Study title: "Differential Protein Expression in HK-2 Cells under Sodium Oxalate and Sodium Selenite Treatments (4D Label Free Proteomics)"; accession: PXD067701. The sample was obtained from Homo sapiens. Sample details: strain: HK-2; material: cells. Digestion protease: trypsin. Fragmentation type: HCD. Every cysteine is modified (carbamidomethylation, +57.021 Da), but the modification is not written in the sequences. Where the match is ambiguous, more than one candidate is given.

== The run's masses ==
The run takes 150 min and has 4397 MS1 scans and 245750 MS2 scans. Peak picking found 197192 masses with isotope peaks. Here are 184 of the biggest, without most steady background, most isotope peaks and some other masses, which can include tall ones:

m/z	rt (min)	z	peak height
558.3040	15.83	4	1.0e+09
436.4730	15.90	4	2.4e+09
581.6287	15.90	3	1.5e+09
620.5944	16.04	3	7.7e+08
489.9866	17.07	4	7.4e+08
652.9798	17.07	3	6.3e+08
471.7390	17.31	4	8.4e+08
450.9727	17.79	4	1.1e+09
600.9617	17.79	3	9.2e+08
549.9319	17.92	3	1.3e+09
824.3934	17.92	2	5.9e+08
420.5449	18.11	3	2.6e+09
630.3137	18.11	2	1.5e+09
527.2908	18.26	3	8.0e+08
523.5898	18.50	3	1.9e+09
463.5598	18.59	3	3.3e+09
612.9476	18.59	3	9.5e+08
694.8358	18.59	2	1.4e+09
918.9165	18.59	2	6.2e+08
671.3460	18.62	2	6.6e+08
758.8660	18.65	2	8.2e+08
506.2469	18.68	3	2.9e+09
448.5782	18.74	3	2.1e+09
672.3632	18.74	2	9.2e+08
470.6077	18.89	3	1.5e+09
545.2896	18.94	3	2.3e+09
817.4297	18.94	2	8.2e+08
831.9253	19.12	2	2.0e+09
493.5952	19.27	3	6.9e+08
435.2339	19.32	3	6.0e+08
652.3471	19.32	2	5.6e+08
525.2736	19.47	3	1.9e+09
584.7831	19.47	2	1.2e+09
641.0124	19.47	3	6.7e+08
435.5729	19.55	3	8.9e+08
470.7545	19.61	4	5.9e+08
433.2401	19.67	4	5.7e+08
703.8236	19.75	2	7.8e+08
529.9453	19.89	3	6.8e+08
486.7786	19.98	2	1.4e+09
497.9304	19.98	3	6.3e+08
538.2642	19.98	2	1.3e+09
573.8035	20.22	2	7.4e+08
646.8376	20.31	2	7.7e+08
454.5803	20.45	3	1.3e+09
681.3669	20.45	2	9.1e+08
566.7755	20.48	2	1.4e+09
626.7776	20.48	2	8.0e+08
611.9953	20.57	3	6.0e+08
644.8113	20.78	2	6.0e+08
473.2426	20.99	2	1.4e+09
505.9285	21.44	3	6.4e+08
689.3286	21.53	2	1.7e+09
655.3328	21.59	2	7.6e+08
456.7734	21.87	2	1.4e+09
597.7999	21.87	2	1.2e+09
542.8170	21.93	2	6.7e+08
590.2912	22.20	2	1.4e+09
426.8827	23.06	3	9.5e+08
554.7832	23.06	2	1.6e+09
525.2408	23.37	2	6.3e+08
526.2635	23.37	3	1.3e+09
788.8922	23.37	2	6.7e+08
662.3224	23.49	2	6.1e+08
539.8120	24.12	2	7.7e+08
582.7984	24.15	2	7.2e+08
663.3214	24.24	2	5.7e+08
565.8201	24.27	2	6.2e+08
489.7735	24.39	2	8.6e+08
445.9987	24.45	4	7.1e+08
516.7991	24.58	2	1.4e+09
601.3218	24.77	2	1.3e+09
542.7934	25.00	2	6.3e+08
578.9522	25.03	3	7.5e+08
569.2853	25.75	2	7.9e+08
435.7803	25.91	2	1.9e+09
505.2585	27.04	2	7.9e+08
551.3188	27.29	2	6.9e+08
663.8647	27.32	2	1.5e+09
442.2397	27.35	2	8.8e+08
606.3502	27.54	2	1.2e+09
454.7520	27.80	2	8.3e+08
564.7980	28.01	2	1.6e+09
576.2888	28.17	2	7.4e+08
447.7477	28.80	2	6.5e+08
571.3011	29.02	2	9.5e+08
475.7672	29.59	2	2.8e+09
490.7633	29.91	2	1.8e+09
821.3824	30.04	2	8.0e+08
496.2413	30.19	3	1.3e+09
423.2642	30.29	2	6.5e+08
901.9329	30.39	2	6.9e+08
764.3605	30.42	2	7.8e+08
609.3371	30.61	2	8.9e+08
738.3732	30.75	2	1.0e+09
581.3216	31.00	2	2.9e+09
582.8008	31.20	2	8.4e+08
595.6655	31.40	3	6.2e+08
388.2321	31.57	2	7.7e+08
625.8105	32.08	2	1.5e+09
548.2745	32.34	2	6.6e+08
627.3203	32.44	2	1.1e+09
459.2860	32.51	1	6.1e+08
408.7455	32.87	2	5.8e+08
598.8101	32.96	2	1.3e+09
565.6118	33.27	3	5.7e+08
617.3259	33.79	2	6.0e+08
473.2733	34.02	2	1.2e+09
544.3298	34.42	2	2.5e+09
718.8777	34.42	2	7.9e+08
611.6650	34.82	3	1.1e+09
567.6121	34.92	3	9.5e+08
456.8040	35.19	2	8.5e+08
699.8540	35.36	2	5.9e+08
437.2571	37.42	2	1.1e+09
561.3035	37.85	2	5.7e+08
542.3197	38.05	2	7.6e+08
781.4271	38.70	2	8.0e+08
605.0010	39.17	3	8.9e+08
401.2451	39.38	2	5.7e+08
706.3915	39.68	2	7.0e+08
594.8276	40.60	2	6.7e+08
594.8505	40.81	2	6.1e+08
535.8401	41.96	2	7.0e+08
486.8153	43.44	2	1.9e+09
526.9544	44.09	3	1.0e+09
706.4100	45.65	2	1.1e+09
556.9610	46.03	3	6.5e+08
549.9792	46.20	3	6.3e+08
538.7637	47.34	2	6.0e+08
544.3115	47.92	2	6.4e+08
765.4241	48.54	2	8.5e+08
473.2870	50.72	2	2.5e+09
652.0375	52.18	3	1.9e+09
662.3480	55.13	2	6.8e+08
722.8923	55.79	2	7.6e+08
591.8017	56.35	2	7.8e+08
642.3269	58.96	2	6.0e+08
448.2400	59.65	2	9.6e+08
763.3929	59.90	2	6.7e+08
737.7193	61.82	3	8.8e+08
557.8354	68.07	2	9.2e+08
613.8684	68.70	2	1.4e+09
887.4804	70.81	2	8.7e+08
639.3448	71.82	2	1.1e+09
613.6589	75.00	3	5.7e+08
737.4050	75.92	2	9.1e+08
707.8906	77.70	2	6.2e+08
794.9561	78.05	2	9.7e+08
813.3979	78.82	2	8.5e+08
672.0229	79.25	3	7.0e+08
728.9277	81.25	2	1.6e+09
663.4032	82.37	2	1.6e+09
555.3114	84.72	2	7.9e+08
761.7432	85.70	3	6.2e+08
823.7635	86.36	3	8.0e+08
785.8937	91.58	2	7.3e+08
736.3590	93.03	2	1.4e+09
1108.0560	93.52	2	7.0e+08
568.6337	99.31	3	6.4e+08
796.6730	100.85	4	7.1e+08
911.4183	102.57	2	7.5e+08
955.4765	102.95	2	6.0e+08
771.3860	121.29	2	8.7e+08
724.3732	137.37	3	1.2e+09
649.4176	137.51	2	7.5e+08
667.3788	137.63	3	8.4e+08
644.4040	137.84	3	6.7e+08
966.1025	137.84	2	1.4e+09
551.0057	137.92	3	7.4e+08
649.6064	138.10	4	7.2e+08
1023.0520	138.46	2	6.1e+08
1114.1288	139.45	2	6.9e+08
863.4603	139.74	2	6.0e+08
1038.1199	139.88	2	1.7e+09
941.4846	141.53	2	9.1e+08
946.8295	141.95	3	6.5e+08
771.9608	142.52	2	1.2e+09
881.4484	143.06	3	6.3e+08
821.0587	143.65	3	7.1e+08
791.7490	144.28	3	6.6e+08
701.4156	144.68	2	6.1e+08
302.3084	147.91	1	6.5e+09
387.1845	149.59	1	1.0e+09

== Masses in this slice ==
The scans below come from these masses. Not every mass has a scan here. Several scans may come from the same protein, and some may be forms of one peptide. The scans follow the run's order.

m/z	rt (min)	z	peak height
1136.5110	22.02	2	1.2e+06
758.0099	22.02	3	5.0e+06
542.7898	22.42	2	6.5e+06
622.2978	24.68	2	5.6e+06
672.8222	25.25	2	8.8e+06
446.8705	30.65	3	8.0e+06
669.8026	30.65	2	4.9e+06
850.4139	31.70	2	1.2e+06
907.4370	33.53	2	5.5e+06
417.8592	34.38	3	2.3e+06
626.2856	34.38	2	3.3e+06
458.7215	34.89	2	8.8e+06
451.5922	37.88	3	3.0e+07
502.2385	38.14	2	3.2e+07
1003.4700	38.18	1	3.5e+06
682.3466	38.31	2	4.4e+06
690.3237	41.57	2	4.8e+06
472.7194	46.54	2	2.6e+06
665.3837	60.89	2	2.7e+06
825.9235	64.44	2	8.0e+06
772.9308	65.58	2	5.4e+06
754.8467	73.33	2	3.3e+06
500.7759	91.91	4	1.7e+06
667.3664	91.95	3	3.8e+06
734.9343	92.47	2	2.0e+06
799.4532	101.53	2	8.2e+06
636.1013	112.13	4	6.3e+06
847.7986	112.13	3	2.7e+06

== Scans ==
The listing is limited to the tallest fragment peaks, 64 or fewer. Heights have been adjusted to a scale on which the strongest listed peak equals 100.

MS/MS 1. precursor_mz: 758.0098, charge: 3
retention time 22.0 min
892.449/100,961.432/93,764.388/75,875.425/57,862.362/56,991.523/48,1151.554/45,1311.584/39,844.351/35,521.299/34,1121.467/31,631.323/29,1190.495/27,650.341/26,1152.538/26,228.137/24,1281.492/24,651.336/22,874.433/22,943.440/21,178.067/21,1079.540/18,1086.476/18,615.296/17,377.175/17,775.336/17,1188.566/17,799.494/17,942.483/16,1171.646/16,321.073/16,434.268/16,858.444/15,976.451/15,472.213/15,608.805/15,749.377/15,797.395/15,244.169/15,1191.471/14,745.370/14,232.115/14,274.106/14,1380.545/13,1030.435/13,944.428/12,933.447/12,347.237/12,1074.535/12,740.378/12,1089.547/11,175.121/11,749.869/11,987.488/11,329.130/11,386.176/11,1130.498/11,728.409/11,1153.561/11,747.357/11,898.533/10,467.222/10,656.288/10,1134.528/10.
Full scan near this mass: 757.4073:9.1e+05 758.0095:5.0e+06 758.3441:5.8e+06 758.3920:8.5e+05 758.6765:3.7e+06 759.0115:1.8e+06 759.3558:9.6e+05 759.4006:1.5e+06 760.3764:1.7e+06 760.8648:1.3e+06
Peptide call: KGQWDCSVCCVQNESSSLK, 99%
From: E3 SUMO-protein ligase RanBP2 (RANBP2, P49792)
Labelled peaks:
- internal VQ, 228.14
- internal CC, 321.07
- y3, 347.24
- y4, 434.27
- b8-H2O^2+, 472.21
- y5, 521.30
- b5, 615.30
- y6, 650.34
- y11^2+, 656.29
- y7-NH3, 747.36
- y7, 764.39
- b6, 775.34
- b7-H2O, 844.35
- b7, 862.36
- y8-H2O, 874.43
- y8-NH3, 875.43
- y8, 892.45
- b8, 961.43
- y9, 991.52
- b9, 1121.47
- y10-NH3, 1134.53
- y10, 1151.55
- b10, 1281.49
- y11, 1311.58

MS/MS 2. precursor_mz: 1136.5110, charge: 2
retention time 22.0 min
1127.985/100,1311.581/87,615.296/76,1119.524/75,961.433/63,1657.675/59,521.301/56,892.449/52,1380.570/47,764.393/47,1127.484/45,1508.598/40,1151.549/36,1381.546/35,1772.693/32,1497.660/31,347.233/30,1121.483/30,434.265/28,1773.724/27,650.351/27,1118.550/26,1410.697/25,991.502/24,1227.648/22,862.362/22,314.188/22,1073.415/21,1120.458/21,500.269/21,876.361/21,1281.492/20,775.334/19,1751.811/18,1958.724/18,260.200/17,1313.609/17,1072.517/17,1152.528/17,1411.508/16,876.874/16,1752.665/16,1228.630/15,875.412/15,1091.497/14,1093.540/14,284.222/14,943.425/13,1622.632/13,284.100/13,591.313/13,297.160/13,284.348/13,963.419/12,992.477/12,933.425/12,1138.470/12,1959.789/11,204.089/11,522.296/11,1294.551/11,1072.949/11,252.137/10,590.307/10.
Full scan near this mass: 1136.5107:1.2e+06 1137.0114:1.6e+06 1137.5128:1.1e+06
The same neutral mass as scan 1, at another charge and at about the same time. The peaks in common include scan 1's y4, y5, y6, y7, y8, y9, y10 and y11.
Peptide call: KGQWDCSVCCVQNESSSLK, 99%
From: E3 SUMO-protein ligase RanBP2 (RANBP2, P49792)
Labelled peaks:
- y2, 260.20
- b3-NH3, 297.16
- b3, 314.19
- y3, 347.23
- y4, 434.27
- b4, 500.27
- y5, 521.30
- b5, 615.30
- y6, 650.35
- y7, 764.39
- b6, 775.33
- b7, 862.36
- y8-NH3, 875.41
- b14^2+, 876.36
- y8, 892.45
- b8-H2O, 943.43
- b8, 961.43
- y9, 991.50
- b9, 1121.48
- prec-H2O^2+, 1127.48
- prec-NH3^2+, 1127.99
- y10, 1151.55
- b10, 1281.49
- y11-NH3, 1294.55
- y11, 1311.58
- b11, 1380.57
- y13, 1497.66
- b12, 1508.60

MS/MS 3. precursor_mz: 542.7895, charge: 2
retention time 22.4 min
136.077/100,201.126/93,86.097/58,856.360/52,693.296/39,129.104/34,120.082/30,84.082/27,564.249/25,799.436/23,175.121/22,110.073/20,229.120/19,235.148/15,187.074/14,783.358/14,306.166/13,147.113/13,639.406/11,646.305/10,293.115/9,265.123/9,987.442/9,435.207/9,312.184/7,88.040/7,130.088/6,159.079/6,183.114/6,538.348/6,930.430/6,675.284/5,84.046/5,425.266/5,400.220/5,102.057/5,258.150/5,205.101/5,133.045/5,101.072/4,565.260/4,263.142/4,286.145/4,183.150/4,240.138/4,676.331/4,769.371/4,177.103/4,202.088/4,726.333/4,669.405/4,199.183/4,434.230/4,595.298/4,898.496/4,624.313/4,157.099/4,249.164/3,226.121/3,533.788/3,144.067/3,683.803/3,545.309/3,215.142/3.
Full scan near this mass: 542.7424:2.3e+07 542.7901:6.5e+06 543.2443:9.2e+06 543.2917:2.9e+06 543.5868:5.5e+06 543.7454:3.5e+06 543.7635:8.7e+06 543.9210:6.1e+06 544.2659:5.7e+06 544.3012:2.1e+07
Peptide call: DAVCTLIHR, 85%
From: E3 SUMO-protein ligase RanBP2 (RANBP2, P49792) (or a close relative)
Labelled peaks:
- immonium L/I, 86.10
- a1, 88.04
- immonium H, 110.07
- immonium C(cam), 133.05
- a2, 159.08
- y1, 175.12
- b2, 187.07
- a3, 258.15
- b3, 286.15
- y2, 312.18
- y6^2+, 400.22
- y3, 425.27
- prec-H2O^2+, 533.79
- y4, 538.35
- y5, 639.41
- y6, 799.44
- y7, 898.50

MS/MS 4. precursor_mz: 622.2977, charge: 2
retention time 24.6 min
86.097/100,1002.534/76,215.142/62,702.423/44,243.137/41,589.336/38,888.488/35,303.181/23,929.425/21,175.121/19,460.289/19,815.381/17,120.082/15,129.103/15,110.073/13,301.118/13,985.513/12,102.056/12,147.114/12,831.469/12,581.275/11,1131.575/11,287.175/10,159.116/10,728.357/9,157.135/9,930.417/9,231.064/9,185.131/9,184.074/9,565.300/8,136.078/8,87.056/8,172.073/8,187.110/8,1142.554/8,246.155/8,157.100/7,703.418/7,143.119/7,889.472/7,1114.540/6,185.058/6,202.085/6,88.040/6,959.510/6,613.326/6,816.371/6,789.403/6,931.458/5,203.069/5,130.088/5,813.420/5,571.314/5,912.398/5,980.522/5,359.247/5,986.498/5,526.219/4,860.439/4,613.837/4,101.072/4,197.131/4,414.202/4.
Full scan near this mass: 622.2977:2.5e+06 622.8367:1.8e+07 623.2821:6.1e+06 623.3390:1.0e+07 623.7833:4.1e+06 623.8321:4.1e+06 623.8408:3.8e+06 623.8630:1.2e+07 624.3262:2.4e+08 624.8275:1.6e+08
Peptide call: GSGLNSFYDQR, 99%
From: E3 SUMO-protein ligase RanBP2 (RANBP2, P49792) (or a close relative)
Labelled peaks:
- immonium L/I, 86.10
- immonium N, 87.06
- immonium D, 88.04
- immonium Q, 101.07
- immonium F, 120.08
- immonium Y, 136.08
- y1, 175.12
- b3-H2O, 184.07
- b3, 202.09
- y2, 303.18
- y4, 581.28
- y6, 815.38
- y7-NH3, 912.40
- y7, 929.43

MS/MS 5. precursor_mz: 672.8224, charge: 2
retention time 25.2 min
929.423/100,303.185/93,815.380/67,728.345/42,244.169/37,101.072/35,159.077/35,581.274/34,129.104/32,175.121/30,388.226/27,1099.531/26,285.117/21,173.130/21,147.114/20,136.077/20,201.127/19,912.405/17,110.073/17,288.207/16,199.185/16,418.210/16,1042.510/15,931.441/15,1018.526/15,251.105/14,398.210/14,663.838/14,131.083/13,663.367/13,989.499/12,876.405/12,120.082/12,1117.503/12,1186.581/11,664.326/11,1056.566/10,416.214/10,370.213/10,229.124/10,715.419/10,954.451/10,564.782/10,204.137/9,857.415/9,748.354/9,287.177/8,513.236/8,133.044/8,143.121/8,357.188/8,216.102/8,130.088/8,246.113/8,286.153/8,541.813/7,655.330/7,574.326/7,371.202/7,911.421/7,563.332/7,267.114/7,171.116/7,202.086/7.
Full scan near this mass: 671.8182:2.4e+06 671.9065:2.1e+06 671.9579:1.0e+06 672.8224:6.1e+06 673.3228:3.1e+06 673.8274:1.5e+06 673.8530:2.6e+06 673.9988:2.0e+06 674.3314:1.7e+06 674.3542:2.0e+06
Compared with scan 4, the neutral mass is about 101.05 Da heavier. The peaks in common include that scan's y1, y2, y4, y6 and y7.
Peptide call: TGSGLNSFYDQR, 99%
From: E3 SUMO-protein ligase RanBP2 (RANBP2, P49792)
Labelled peaks:
- immonium Q, 101.07
- immonium F, 120.08
- a2, 131.08
- immonium Y, 136.08
- internal GL-CO, 143.12
- b2, 159.08
- internal GL, 171.12
- y1, 175.12
- internal NS, 202.09
- b3, 246.11
- y2-NH3, 286.15
- y2, 303.19
- a5, 388.23
- b5-H2O, 398.21
- b5, 416.21
- y3, 418.21
- b6-NH3, 513.24
- y4, 581.27
- y5, 728.35
- y6, 815.38
- y7-H2O, 911.42
- y7-NH3, 912.41
- y7, 929.42
- y8, 1042.51
- y9, 1099.53

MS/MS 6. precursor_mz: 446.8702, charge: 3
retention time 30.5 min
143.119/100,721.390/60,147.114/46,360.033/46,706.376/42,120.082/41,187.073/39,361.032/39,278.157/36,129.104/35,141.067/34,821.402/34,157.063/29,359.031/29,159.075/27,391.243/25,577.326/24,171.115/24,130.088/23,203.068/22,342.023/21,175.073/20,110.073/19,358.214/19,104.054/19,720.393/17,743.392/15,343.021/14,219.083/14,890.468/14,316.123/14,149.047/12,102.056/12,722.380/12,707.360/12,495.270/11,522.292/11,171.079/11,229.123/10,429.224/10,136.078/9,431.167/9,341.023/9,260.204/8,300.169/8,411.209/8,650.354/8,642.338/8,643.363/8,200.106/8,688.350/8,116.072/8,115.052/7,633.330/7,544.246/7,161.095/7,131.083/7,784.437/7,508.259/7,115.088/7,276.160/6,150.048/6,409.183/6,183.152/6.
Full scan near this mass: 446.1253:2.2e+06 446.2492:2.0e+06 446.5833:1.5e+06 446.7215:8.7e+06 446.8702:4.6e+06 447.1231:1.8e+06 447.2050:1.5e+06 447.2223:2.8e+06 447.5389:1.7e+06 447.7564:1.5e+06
Peptide call: SDDMFTFHGPGK, 99%
From: E3 SUMO-protein ligase RanBP2 (RANBP2, P49792)
Labelled peaks:
- immonium M, 104.05
- immonium H, 110.07
- immonium F, 120.08
- y1-H2O, 129.10
- y1-NH3, 130.09
- y1, 147.11
- a2, 175.07
- b2, 203.07
- y4, 358.21
- y5, 495.27
- y6, 642.34
- y7, 743.39
- y8, 890.47

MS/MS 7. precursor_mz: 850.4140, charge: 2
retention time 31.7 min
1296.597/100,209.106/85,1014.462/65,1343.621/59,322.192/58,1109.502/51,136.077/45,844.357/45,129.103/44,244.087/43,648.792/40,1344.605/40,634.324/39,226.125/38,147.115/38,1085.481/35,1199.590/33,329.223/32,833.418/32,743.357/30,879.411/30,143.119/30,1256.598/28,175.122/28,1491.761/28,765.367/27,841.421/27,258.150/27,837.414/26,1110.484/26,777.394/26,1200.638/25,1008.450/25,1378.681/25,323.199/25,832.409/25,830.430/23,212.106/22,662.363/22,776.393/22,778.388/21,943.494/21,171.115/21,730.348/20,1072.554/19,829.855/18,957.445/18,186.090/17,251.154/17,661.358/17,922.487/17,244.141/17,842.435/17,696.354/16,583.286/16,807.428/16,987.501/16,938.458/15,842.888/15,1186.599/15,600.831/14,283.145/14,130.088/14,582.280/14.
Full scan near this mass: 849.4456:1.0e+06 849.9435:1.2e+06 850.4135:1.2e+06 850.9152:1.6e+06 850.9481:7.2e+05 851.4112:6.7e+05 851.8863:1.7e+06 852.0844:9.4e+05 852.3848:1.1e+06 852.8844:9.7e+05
Peptide call: VSGISFTENMGSSQQK, 90%
From: E3 SUMO-protein ligase RanBP2 (RANBP2, P49792)
Labelled peaks:
- y1-H2O, 129.10
- y1-NH3, 130.09
- y1, 147.12
- y2-NH3, 258.15
- y6, 634.32
- y7, 765.37
- y8, 879.41
- y9, 1008.45
- y10, 1109.50

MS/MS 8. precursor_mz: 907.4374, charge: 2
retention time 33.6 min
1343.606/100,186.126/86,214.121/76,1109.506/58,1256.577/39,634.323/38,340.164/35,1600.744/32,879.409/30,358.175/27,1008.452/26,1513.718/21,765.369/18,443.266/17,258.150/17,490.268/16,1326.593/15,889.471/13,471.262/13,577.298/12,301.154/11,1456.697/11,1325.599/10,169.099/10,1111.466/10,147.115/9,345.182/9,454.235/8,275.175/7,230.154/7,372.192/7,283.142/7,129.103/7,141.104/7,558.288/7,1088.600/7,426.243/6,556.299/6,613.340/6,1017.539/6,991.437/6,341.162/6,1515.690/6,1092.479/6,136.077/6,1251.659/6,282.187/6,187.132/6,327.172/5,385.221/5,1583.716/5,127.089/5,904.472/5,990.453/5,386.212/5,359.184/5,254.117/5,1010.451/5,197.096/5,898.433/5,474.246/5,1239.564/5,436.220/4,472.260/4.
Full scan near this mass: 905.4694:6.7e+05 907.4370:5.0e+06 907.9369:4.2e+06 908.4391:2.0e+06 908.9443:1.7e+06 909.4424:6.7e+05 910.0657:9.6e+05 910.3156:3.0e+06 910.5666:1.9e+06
Against scan 7, this peptide measures about 114.05 Da heavier. The peaks in common include that scan's y1, y6, y7, y8, y9 and y10.
Peptide call: NVSGISFTENMGSSQQK, 99%
From: E3 SUMO-protein ligase RanBP2 (RANBP2, P49792)
Labelled peaks:
- y1-H2O, 129.10
- y1, 147.12
- a2, 186.13
- a2 M+1, 187.13
- b2-NH3, 197.10
- b2, 214.12
- y2-NH3, 258.15
- y2, 275.18
- b3-H2O, 283.14
- b3, 301.15
- b4-H2O, 340.16
- internal SGIS, 345.18
- b4, 358.18
- y3-H2O, 385.22
- y3-NH3, 386.21
- a5, 443.27
- b5-NH3, 454.24
- b5, 471.26
- y4-H2O, 472.26
- y4, 490.27
- b6, 558.29
- y5, 577.30
- y6, 634.32
- y7, 765.37
- y8, 879.41
- prec-H2O^2+, 898.43
- y9-H2O, 990.45
- y9-NH3, 991.44
- y9, 1008.45
- y10-NH3, 1092.48
- y10, 1109.51
- y11, 1256.58
- y12-H2O, 1325.60
- y12-NH3, 1326.59
- y12, 1343.61
- y13, 1456.70
- y14, 1513.72
- y15-NH3, 1583.72
- y15, 1600.74

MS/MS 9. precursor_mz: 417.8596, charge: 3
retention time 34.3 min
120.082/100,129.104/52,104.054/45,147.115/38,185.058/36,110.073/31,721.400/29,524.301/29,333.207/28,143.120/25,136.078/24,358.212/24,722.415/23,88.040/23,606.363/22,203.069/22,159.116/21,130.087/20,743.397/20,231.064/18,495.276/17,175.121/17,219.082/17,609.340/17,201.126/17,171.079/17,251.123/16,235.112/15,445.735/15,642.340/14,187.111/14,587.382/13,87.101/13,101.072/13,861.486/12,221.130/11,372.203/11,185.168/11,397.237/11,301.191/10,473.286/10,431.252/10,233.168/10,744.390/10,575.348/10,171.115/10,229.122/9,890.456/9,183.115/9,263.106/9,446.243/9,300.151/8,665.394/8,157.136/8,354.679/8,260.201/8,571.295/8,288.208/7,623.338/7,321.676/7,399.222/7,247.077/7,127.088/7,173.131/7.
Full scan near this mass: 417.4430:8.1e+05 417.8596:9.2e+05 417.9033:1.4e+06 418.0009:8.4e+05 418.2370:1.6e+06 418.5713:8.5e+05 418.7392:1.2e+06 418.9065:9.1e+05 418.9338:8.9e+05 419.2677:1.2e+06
Compared with scan 6, the neutral mass is about 87.03 Da lighter. The peaks in common include that scan's y1, y4, y5, y6, y7 and y8.
Peptide call: DDMFTFHGPGK, 99%
From: E3 SUMO-protein ligase RanBP2 (RANBP2, P49792)
Labelled peaks:
- a1, 88.04
- immonium M, 104.05
- immonium H, 110.07
- immonium F, 120.08
- y1-H2O, 129.10
- y1-NH3, 130.09
- y1, 147.12
- y2-NH3, 187.11
- a2, 203.07
- b2, 231.06
- y3, 301.19
- y6^2+, 321.68
- y4, 358.21
- y7^2+, 372.20
- y8^2+, 445.74
- y5, 495.28
- y6, 642.34
- y7, 743.40
- y8, 890.46

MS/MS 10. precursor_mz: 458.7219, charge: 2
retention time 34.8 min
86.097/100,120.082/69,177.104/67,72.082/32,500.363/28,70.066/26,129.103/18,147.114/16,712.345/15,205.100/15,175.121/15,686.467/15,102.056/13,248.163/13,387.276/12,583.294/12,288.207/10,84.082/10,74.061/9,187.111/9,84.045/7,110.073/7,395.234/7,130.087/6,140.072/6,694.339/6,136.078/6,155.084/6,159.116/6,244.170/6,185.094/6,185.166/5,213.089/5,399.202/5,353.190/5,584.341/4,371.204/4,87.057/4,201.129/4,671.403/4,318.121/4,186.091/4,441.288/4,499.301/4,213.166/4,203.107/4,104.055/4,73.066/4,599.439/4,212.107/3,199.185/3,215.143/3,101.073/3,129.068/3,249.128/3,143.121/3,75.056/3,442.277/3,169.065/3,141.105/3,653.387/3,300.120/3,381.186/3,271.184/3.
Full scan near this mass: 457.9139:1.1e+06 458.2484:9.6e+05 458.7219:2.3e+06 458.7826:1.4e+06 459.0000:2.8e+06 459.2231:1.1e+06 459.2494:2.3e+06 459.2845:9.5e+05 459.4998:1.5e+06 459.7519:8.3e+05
Peptide call: GFEGMFTK, 75%
From: E3 SUMO-protein ligase RanBP2 (RANBP2, P49792), if the peptide is right
Labelled peaks:
- immonium T, 74.06
- immonium E-H2O, 84.05
- immonium K-NH3, 84.08
- immonium E, 102.06
- immonium M, 104.06
- immonium F, 120.08
- y1-H2O, 129.10
- y1-NH3, 130.09
- y1, 147.11
- a2, 177.10
- b2, 205.10
- y2, 248.16
- y3, 395.23
- y5, 583.29
- y6-H2O, 694.34
- y6, 712.35

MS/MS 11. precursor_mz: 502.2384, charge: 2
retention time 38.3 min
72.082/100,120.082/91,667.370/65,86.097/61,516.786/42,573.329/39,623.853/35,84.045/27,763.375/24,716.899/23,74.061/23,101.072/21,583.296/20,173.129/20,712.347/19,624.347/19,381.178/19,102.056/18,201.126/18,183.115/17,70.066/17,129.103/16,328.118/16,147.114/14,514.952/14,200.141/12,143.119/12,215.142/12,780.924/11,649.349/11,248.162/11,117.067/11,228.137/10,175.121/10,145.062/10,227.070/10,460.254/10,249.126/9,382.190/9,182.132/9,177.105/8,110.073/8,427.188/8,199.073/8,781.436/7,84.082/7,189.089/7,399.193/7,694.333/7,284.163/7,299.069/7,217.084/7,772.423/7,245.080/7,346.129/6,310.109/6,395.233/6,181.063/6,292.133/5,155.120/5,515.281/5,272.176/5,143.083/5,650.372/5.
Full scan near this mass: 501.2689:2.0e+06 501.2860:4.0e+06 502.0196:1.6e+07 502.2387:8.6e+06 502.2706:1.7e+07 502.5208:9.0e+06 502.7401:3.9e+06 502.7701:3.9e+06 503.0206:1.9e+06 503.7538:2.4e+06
Peptide call: SGFEGMFTK, 99%
From: E3 SUMO-protein ligase RanBP2 (RANBP2, P49792)
Labelled peaks:
- immonium T, 74.06
- immonium E-H2O, 84.05
- immonium K-NH3, 84.08
- immonium E, 102.06
- a2, 117.07
- immonium F, 120.08
- y1-H2O, 129.10
- b2, 145.06
- y1, 147.11
- y2, 248.16
- b3, 292.13
- y3, 395.23
- y5, 583.30
- y6-H2O, 694.33
- y6, 712.35

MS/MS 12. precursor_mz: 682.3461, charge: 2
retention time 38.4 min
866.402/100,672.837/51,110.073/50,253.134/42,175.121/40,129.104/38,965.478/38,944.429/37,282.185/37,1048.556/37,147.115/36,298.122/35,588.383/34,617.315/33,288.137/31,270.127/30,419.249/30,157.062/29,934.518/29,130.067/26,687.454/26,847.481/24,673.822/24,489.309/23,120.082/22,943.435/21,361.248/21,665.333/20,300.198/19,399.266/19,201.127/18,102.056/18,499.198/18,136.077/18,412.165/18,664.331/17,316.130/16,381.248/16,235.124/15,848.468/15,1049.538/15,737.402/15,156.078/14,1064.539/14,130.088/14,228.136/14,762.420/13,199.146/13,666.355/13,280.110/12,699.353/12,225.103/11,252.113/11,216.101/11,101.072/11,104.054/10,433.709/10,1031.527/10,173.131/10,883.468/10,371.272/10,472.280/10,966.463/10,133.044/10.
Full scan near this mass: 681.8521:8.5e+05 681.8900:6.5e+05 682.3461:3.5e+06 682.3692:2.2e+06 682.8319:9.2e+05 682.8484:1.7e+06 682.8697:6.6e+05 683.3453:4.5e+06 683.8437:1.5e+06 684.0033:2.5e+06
Peptide call: EWNSCVVQTLK, 99%
From: E3 SUMO-protein ligase RanBP2 (RANBP2, P49792) (or a close relative)
Labelled peaks:
- immonium Q, 101.07
- a1, 102.06
- y1-H2O, 129.10
- y1-NH3, 130.09
- immonium C(cam), 133.04
- y1, 147.12
- a2, 288.14
- b2-H2O, 298.12
- b2, 316.13
- y3, 361.25
- b3-H2O, 412.17
- y4-NH3, 472.28
- y4, 489.31
- b4-H2O, 499.20
- y5, 588.38
- prec-NH3^2+, 673.82
- y6, 687.45
- y7, 847.48
- y8, 934.52
- y9-NH3, 1031.53
- y9, 1048.56

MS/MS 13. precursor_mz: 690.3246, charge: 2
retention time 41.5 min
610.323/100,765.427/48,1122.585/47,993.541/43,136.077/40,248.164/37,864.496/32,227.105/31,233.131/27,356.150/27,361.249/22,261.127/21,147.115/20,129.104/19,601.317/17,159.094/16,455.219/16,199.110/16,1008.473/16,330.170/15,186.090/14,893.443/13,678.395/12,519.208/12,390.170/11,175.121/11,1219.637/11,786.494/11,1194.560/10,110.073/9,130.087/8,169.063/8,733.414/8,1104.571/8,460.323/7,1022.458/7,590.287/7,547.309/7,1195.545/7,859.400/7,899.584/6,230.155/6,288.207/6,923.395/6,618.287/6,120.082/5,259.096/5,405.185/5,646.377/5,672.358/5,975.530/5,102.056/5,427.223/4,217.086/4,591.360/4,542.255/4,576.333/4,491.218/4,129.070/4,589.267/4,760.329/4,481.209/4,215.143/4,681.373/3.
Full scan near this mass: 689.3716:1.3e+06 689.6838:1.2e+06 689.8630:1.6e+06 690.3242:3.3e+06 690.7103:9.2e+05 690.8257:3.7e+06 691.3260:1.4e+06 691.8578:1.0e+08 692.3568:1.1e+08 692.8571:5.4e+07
Peptide call: GQWDCSVCLVR, 90%
From: E3 SUMO-protein ligase RanBP2 (RANBP2, P49792)
Labelled peaks:
- immonium W, 159.09
- b2-NH3, 169.06
- y1, 175.12
- b2, 186.09
- y4, 547.31
- y9-NH3^2+, 589.27
- y5, 646.38
- y6, 733.41
- y7, 893.44
- y8, 1008.47
- y9, 1194.56

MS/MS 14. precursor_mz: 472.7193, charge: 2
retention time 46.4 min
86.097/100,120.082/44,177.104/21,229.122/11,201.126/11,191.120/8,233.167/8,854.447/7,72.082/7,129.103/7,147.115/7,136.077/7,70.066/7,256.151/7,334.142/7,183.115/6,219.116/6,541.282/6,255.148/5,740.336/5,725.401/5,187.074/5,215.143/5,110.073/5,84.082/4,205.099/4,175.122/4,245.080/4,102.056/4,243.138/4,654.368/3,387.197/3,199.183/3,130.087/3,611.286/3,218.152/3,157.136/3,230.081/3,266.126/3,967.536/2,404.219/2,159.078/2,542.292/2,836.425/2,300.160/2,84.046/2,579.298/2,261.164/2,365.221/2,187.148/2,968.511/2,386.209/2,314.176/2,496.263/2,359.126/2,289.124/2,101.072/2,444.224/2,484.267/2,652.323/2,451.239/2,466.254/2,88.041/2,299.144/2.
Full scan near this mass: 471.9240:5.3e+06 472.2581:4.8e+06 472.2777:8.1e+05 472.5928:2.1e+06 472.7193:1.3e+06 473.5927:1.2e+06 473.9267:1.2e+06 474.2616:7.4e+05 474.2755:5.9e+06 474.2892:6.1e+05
Peptide call: GFEDMFAK, 90%
From: E3 SUMO-protein ligase RanBP2 (RANBP2, P49792)
Labelled peaks:
- immonium E-H2O, 84.05
- immonium K-NH3, 84.08
- immonium D, 88.04
- immonium E, 102.06
- immonium F, 120.08
- y1-H2O, 129.10
- y1-NH3, 130.09
- y1, 147.12
- a2, 177.10
- y2-NH3, 201.13
- b2, 205.10
- y2, 218.15
- b3, 334.14
- y3, 365.22
- y4, 496.26
- y5, 611.29
- y6, 740.34

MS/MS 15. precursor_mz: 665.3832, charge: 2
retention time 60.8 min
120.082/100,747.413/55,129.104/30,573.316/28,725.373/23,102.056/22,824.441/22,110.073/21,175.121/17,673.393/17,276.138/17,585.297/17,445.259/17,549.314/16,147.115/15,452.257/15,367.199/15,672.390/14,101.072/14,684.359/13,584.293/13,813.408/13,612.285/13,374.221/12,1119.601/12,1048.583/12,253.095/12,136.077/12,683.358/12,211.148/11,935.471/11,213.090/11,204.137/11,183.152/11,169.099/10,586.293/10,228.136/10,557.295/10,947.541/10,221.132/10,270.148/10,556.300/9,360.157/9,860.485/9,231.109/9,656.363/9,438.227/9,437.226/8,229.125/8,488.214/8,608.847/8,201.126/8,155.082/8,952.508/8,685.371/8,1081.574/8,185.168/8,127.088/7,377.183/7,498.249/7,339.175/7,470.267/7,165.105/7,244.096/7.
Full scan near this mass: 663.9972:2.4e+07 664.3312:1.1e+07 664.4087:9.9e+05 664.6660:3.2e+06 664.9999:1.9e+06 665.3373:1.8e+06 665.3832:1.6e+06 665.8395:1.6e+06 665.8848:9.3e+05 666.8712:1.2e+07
Peptide call: LPATSIPTPASFK, 99%
From: E3 SUMO-protein ligase RanBP2 (RANBP2, P49792)
Labelled peaks:
- immonium F, 120.08
- y1-H2O, 129.10
- y1, 147.12
- a2, 183.15
- b2, 211.15
- internal PAT, 270.15
- internal PTPA, 367.20
- y4, 452.26
- b5, 470.27
- y5, 549.31
- y12^2+, 608.85
- y7, 747.41
- y9, 947.54
- y10, 1048.58

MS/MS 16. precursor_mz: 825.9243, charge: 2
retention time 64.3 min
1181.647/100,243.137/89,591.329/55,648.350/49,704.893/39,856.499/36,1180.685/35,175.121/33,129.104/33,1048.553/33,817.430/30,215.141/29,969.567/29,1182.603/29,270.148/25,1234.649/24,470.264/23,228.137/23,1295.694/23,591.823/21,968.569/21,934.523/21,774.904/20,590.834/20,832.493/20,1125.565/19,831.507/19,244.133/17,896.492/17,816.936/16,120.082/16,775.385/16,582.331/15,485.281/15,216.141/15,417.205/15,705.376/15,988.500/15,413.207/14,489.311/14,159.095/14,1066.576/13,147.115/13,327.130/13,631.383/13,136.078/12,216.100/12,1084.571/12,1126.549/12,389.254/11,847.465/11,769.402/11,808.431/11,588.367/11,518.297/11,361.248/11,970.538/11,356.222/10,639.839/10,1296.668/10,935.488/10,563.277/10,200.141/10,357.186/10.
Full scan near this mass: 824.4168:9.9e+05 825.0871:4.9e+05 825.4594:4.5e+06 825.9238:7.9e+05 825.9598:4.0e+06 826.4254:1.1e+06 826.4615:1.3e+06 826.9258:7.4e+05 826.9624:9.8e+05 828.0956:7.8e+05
Relative to scan 12, the neutral mass is about 287.16 Da heavier. Shared peaks include that scan's y1, y3, y4, y7, y8 and y9.
Peptide call: SSLEWNSCVVQTLK, 90%
From: E3 SUMO-protein ligase RanBP2 (RANBP2, P49792) (or a close relative)
Labelled peaks:
- y1-H2O, 129.10
- y1, 147.12
- immonium W, 159.10
- b3-H2O, 270.15
- y3, 361.25
- b4, 417.21
- y4, 489.31
- y5, 588.37
- y7, 847.47
- y8, 934.52
- y9, 1048.55
- y10, 1234.65

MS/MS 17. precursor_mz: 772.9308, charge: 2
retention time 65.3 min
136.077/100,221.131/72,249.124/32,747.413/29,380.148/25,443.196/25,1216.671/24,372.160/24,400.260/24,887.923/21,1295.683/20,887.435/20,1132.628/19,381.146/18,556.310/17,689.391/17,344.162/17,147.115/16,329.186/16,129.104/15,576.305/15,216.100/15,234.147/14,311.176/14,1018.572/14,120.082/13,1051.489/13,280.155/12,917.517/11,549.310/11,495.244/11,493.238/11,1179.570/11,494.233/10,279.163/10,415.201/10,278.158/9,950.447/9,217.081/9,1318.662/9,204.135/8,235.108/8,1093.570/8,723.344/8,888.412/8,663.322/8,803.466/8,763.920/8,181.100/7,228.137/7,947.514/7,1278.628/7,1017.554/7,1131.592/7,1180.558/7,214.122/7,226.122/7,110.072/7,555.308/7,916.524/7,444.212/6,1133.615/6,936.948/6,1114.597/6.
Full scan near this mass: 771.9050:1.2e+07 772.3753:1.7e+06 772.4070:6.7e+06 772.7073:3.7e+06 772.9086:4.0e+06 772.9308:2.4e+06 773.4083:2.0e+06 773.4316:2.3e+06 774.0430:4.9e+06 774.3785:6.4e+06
Compared with scan 15, this peptide measures about 215.10 Da heavier. Recurring here: scan 15's y1, y5 and y7.
Peptide call: QSLPATSIPTPASFK, 98%
From: E3 SUMO-protein ligase RanBP2 (RANBP2, P49792)
Labelled peaks:
- immonium F, 120.08
- y1-H2O, 129.10
- y1, 147.12
- b2, 216.10
- b3-H2O, 311.18
- b3, 329.19
- y5, 549.31
- y7, 747.41
- prec-H2O^2+, 763.92
- y12, 1216.67

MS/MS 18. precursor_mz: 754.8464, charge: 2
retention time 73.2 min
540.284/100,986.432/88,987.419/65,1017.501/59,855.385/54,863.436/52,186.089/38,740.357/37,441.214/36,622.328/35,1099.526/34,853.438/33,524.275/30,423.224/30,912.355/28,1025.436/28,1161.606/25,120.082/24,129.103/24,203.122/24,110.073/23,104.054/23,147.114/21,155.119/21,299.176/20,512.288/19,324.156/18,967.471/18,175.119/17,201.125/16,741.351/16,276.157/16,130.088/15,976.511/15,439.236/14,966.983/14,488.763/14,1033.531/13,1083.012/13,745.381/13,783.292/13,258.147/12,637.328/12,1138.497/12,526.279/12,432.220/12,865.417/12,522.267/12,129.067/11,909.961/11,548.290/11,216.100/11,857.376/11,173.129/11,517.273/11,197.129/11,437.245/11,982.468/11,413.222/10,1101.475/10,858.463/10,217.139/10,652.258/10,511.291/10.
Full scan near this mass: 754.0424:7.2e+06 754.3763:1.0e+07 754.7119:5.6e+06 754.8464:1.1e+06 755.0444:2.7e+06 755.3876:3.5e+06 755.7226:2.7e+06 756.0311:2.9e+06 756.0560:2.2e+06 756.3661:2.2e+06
Peptide call: AGQNLLEMMACDR, 90%
From: E3 SUMO-protein ligase RanBP2 (RANBP2, P49792) (or a close relative)
Labelled peaks:
- immonium M, 104.05
- b2, 129.07
- y1, 175.12
- y5, 652.26
- y6, 783.29
- y7, 912.36
- y8, 1025.44
- y9, 1138.50
Likely also present: TTTHVPPELGQIMDSETFEK, charge 3, m/z 754.04; its peaks: y1 147.11, y2 276.16, y3 423.22, b4 441.21, y4 524.28, b5 540.28, b8 863.44, b9 976.51, b10 1033.53

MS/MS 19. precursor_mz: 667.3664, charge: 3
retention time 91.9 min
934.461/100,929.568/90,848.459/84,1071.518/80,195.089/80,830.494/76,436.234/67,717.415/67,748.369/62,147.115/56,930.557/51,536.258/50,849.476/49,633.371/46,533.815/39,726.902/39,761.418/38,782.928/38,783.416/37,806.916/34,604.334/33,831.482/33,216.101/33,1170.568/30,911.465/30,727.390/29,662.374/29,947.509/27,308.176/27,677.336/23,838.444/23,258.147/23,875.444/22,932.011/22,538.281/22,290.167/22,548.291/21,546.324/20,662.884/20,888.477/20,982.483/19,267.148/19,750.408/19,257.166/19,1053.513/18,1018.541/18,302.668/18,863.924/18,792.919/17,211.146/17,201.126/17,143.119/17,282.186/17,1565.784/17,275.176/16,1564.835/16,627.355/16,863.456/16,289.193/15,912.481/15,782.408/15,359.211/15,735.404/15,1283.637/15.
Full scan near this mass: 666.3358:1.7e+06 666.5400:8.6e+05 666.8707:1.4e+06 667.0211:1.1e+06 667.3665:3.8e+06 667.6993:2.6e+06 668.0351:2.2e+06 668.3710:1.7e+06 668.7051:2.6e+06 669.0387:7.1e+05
Peptide call: HGLQPALLVHWAECLQK, 99%
From: E3 SUMO-protein ligase RanBP2 (RANBP2, P49792)
Labelled peaks:
- y1, 147.12
- b2, 195.09
- y2-H2O, 257.17
- y2-NH3, 258.15
- b5^2+, 267.15
- y2, 275.18
- internal PAL, 282.19
- b3-H2O, 290.17
- b6^2+, 302.67
- b3, 308.18
- b7^2+, 359.21
- b4, 436.23
- b10^2+, 533.82
- y8^2+, 536.26
- y4, 548.29
- b6, 604.33
- b12^2+, 662.37
- y5, 677.34
- b7, 717.42
- b13^2+, 726.90
- y6, 748.37
- y13^2+, 782.93
- b14^2+, 806.92
- b8, 830.49
- y14-NH3^2+, 838.44
- b15^2+, 863.46
- b9, 929.57
- y16^2+, 932.01
- y7, 934.46
- y8-H2O, 1053.51
- y8, 1071.52
- y9, 1170.57
- y13, 1564.84

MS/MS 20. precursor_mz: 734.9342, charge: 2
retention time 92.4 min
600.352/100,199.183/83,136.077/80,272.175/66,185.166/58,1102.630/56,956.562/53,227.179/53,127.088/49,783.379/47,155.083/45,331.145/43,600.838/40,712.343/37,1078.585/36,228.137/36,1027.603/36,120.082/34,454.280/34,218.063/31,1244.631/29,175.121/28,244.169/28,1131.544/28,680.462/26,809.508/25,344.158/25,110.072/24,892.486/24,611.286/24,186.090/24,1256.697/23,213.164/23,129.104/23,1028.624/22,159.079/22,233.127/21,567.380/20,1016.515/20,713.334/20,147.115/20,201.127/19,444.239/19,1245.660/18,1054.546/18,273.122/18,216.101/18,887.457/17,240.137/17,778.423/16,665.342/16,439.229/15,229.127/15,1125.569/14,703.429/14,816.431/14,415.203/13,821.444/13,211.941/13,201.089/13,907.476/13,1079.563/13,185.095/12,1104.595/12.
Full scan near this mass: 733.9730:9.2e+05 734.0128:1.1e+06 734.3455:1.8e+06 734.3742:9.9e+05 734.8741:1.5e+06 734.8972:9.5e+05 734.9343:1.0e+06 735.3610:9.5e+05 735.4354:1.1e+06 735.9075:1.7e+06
Peptide call: LVGPPLAETVFTPK, 80%
From: E3 SUMO-protein ligase RanBP2 (RANBP2, P49792), if the peptide is right
Labelled peaks:
- immonium F, 120.08
- y1-H2O, 129.10
- y1, 147.12
- a2, 185.17
- b2, 213.16
- y2, 244.17
- y11^2+, 600.35
- y7, 821.44
- y8, 892.49
- y10, 1102.63
- y12, 1256.70

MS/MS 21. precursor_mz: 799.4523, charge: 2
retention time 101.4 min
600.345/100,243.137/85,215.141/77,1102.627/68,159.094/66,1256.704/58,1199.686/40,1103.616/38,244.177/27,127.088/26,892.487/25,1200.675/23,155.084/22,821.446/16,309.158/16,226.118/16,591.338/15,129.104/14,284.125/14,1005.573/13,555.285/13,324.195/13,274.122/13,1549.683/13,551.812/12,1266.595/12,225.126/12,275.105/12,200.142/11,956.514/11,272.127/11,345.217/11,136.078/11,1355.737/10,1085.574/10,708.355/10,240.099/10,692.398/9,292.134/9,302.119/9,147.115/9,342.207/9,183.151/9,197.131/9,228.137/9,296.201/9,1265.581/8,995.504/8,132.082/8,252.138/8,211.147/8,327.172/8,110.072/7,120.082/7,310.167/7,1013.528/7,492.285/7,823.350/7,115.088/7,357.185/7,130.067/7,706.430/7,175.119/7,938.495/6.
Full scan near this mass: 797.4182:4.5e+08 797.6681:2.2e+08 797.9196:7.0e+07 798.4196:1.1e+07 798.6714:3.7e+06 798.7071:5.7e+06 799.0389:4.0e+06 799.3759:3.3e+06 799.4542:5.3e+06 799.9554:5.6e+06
Peptide call: ELVGPPLAETVFTPK, 90%
From: E3 SUMO-protein ligase RanBP2 (RANBP2, P49792)
Labelled peaks:
- immonium F, 120.08
- internal GP-CO, 127.09
- y1-H2O, 129.10
- y1, 147.12
- internal GP, 155.08
- internal PL-CO, 183.15
- internal PL, 211.15
- a2, 215.14
- b2-H2O, 225.13
- b2, 243.14
- internal GPP, 252.14
- b3-H2O, 324.20
- b3, 342.21
- y3, 345.22
- y4, 492.29
- y10^2+, 551.81
- y11-H2O^2+, 591.34
- y11^2+, 600.35
- y6, 692.40
- y7, 821.45
- y8, 892.49
- y9, 1005.57
- y10, 1102.63
- y11, 1199.69
- y12, 1256.70

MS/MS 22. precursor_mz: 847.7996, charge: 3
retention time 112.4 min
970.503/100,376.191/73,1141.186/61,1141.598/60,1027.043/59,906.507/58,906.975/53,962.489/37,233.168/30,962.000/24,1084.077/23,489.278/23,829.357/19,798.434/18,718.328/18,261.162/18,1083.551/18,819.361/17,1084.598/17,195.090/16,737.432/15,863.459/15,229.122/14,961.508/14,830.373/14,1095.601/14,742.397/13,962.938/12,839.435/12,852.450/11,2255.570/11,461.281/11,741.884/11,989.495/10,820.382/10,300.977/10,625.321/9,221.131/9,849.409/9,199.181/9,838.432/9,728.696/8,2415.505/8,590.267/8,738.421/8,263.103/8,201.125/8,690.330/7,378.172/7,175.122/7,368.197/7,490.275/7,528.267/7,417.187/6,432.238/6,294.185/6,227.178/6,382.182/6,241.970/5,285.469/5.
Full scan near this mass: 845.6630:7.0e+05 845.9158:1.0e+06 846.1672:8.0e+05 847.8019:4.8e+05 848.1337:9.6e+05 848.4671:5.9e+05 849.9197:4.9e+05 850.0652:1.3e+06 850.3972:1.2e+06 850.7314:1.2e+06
Peptide call: LFDLIQSELYVRPDDVHVNIR, 90%
From: E3 SUMO-protein ligase RanBP2 (RANBP2, P49792) (or a close relative)
Labelled peaks:
- y1, 175.12
- a2, 233.17
- b2, 261.16
- b3, 376.19
- b4, 489.28
- y6, 737.43
- y12^2+, 741.88
- y13^2+, 798.43
- y16-H2O^2+, 961.51
- y16-NH3^2+, 962.00
- y16^2+, 970.50
- y17^2+, 1027.04

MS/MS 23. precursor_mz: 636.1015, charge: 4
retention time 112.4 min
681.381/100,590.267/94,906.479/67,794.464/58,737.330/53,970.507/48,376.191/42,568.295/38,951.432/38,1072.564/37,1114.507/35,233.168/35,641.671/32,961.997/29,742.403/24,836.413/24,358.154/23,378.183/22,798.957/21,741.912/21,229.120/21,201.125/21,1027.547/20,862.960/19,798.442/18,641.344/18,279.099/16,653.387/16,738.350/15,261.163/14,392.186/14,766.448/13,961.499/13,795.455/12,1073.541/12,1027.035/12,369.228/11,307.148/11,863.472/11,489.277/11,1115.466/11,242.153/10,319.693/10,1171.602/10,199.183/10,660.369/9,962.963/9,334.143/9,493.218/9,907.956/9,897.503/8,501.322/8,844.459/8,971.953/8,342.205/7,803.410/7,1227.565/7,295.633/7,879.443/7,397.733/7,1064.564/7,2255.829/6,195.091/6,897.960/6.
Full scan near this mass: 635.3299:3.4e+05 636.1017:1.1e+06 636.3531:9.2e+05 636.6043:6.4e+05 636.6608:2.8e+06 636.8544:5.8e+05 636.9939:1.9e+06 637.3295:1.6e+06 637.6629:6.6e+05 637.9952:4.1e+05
Same neutral mass as scan 22, in a different charge state and at about the same time. The peaks in common include scan 22's b2, b3, b4, y13^2+, y16^2+ and y17^2+.
Peptide call: LFDLIQSELYVRPDDVHVNIR, 99%
From: E3 SUMO-protein ligase RanBP2 (RANBP2, P49792) (or a close relative)
Labelled peaks:
- a2, 233.17
- b2, 261.16
- y5^2+, 319.69
- internal DLI, 342.21
- y6^2+, 369.23
- b3, 376.19
- b4, 489.28
- y4, 501.32
- y11^2+, 660.37
- y12^2+, 741.91
- y13^2+, 798.44
- y14^2+, 862.96
- y15-NH3^2+, 897.96
- y15^2+, 906.48
- y16-H2O^2+, 961.50
- y16-NH3^2+, 962.00
- y16^2+, 970.51
- y17^2+, 1027.04
- y9, 1064.56
Likely also present: HGYPLIIYDVFPDACK, charge 3, m/z 636.66; its peaks: b2 195.09, y2 307.15, b3 358.15, y3 378.18, b5 568.30, y5 590.27, b6 681.38, y6 737.33, b7 794.46, y8 951.43

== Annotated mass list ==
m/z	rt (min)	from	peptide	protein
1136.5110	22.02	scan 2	KGQWDCSVCCVQNESSSLK	RANBP2
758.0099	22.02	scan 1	KGQWDCSVCCVQNESSSLK	RANBP2
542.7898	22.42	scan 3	DAVCTLIHR	RANBP2 (or a close relative)
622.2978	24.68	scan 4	GSGLNSFYDQR	RANBP2 (or a close relative)
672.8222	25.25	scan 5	TGSGLNSFYDQR	RANBP2
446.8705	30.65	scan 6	SDDMFTFHGPGK	RANBP2
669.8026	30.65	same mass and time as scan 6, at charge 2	SDDMFTFHGPGK	RANBP2
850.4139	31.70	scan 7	VSGISFTENMGSSQQK	RANBP2
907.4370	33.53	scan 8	NVSGISFTENMGSSQQK	RANBP2
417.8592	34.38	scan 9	DDMFTFHGPGK	RANBP2
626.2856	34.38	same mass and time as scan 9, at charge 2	DDMFTFHGPGK	RANBP2
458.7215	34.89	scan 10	GFEGMFTK (uncertain)	RANBP2, if the peptide is right
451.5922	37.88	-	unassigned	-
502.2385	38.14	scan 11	SGFEGMFTK	RANBP2
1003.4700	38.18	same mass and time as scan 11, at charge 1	SGFEGMFTK	RANBP2
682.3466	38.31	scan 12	EWNSCVVQTLK	RANBP2 (or a close relative)
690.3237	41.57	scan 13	GQWDCSVCLVR	RANBP2
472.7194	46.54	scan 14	GFEDMFAK	RANBP2
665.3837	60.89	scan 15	LPATSIPTPASFK	RANBP2
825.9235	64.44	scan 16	SSLEWNSCVVQTLK	RANBP2 (or a close relative)
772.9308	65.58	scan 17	QSLPATSIPTPASFK	RANBP2
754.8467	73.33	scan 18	AGQNLLEMMACDR	RANBP2 (or a close relative)
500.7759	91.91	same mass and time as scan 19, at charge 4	HGLQPALLVHWAECLQK	RANBP2
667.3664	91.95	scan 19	HGLQPALLVHWAECLQK	RANBP2
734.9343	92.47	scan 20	LVGPPLAETVFTPK (uncertain)	RANBP2, if the peptide is right
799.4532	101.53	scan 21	ELVGPPLAETVFTPK	RANBP2
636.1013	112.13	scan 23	LFDLIQSELYVRPDDVHVNIR	RANBP2 (or a close relative)
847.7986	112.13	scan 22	LFDLIQSELYVRPDDVHVNIR	RANBP2 (or a close relative)

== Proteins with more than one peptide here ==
- Scans 1, 2, 3, 4, 5, 6, 7, 8, 9, 11, 12, 13, 14, 15, 16, 17, 18, 19, 21, 22 and 23: 19 peptides of E3 SUMO-protein ligase RanBP2 (RANBP2, P49792). These scans cover residues 150-170, 199-212, 338-350, 533-541, 568-596, 1105-1121, 1128-1139, 1384-1398, 1508-1522, 1535-1542, 1597-1605, 1608-1618 and 1782-1800 of its 3224 residues. 6 of the peptides could also come from a close relative. Scans 10 and 20 may belong here too.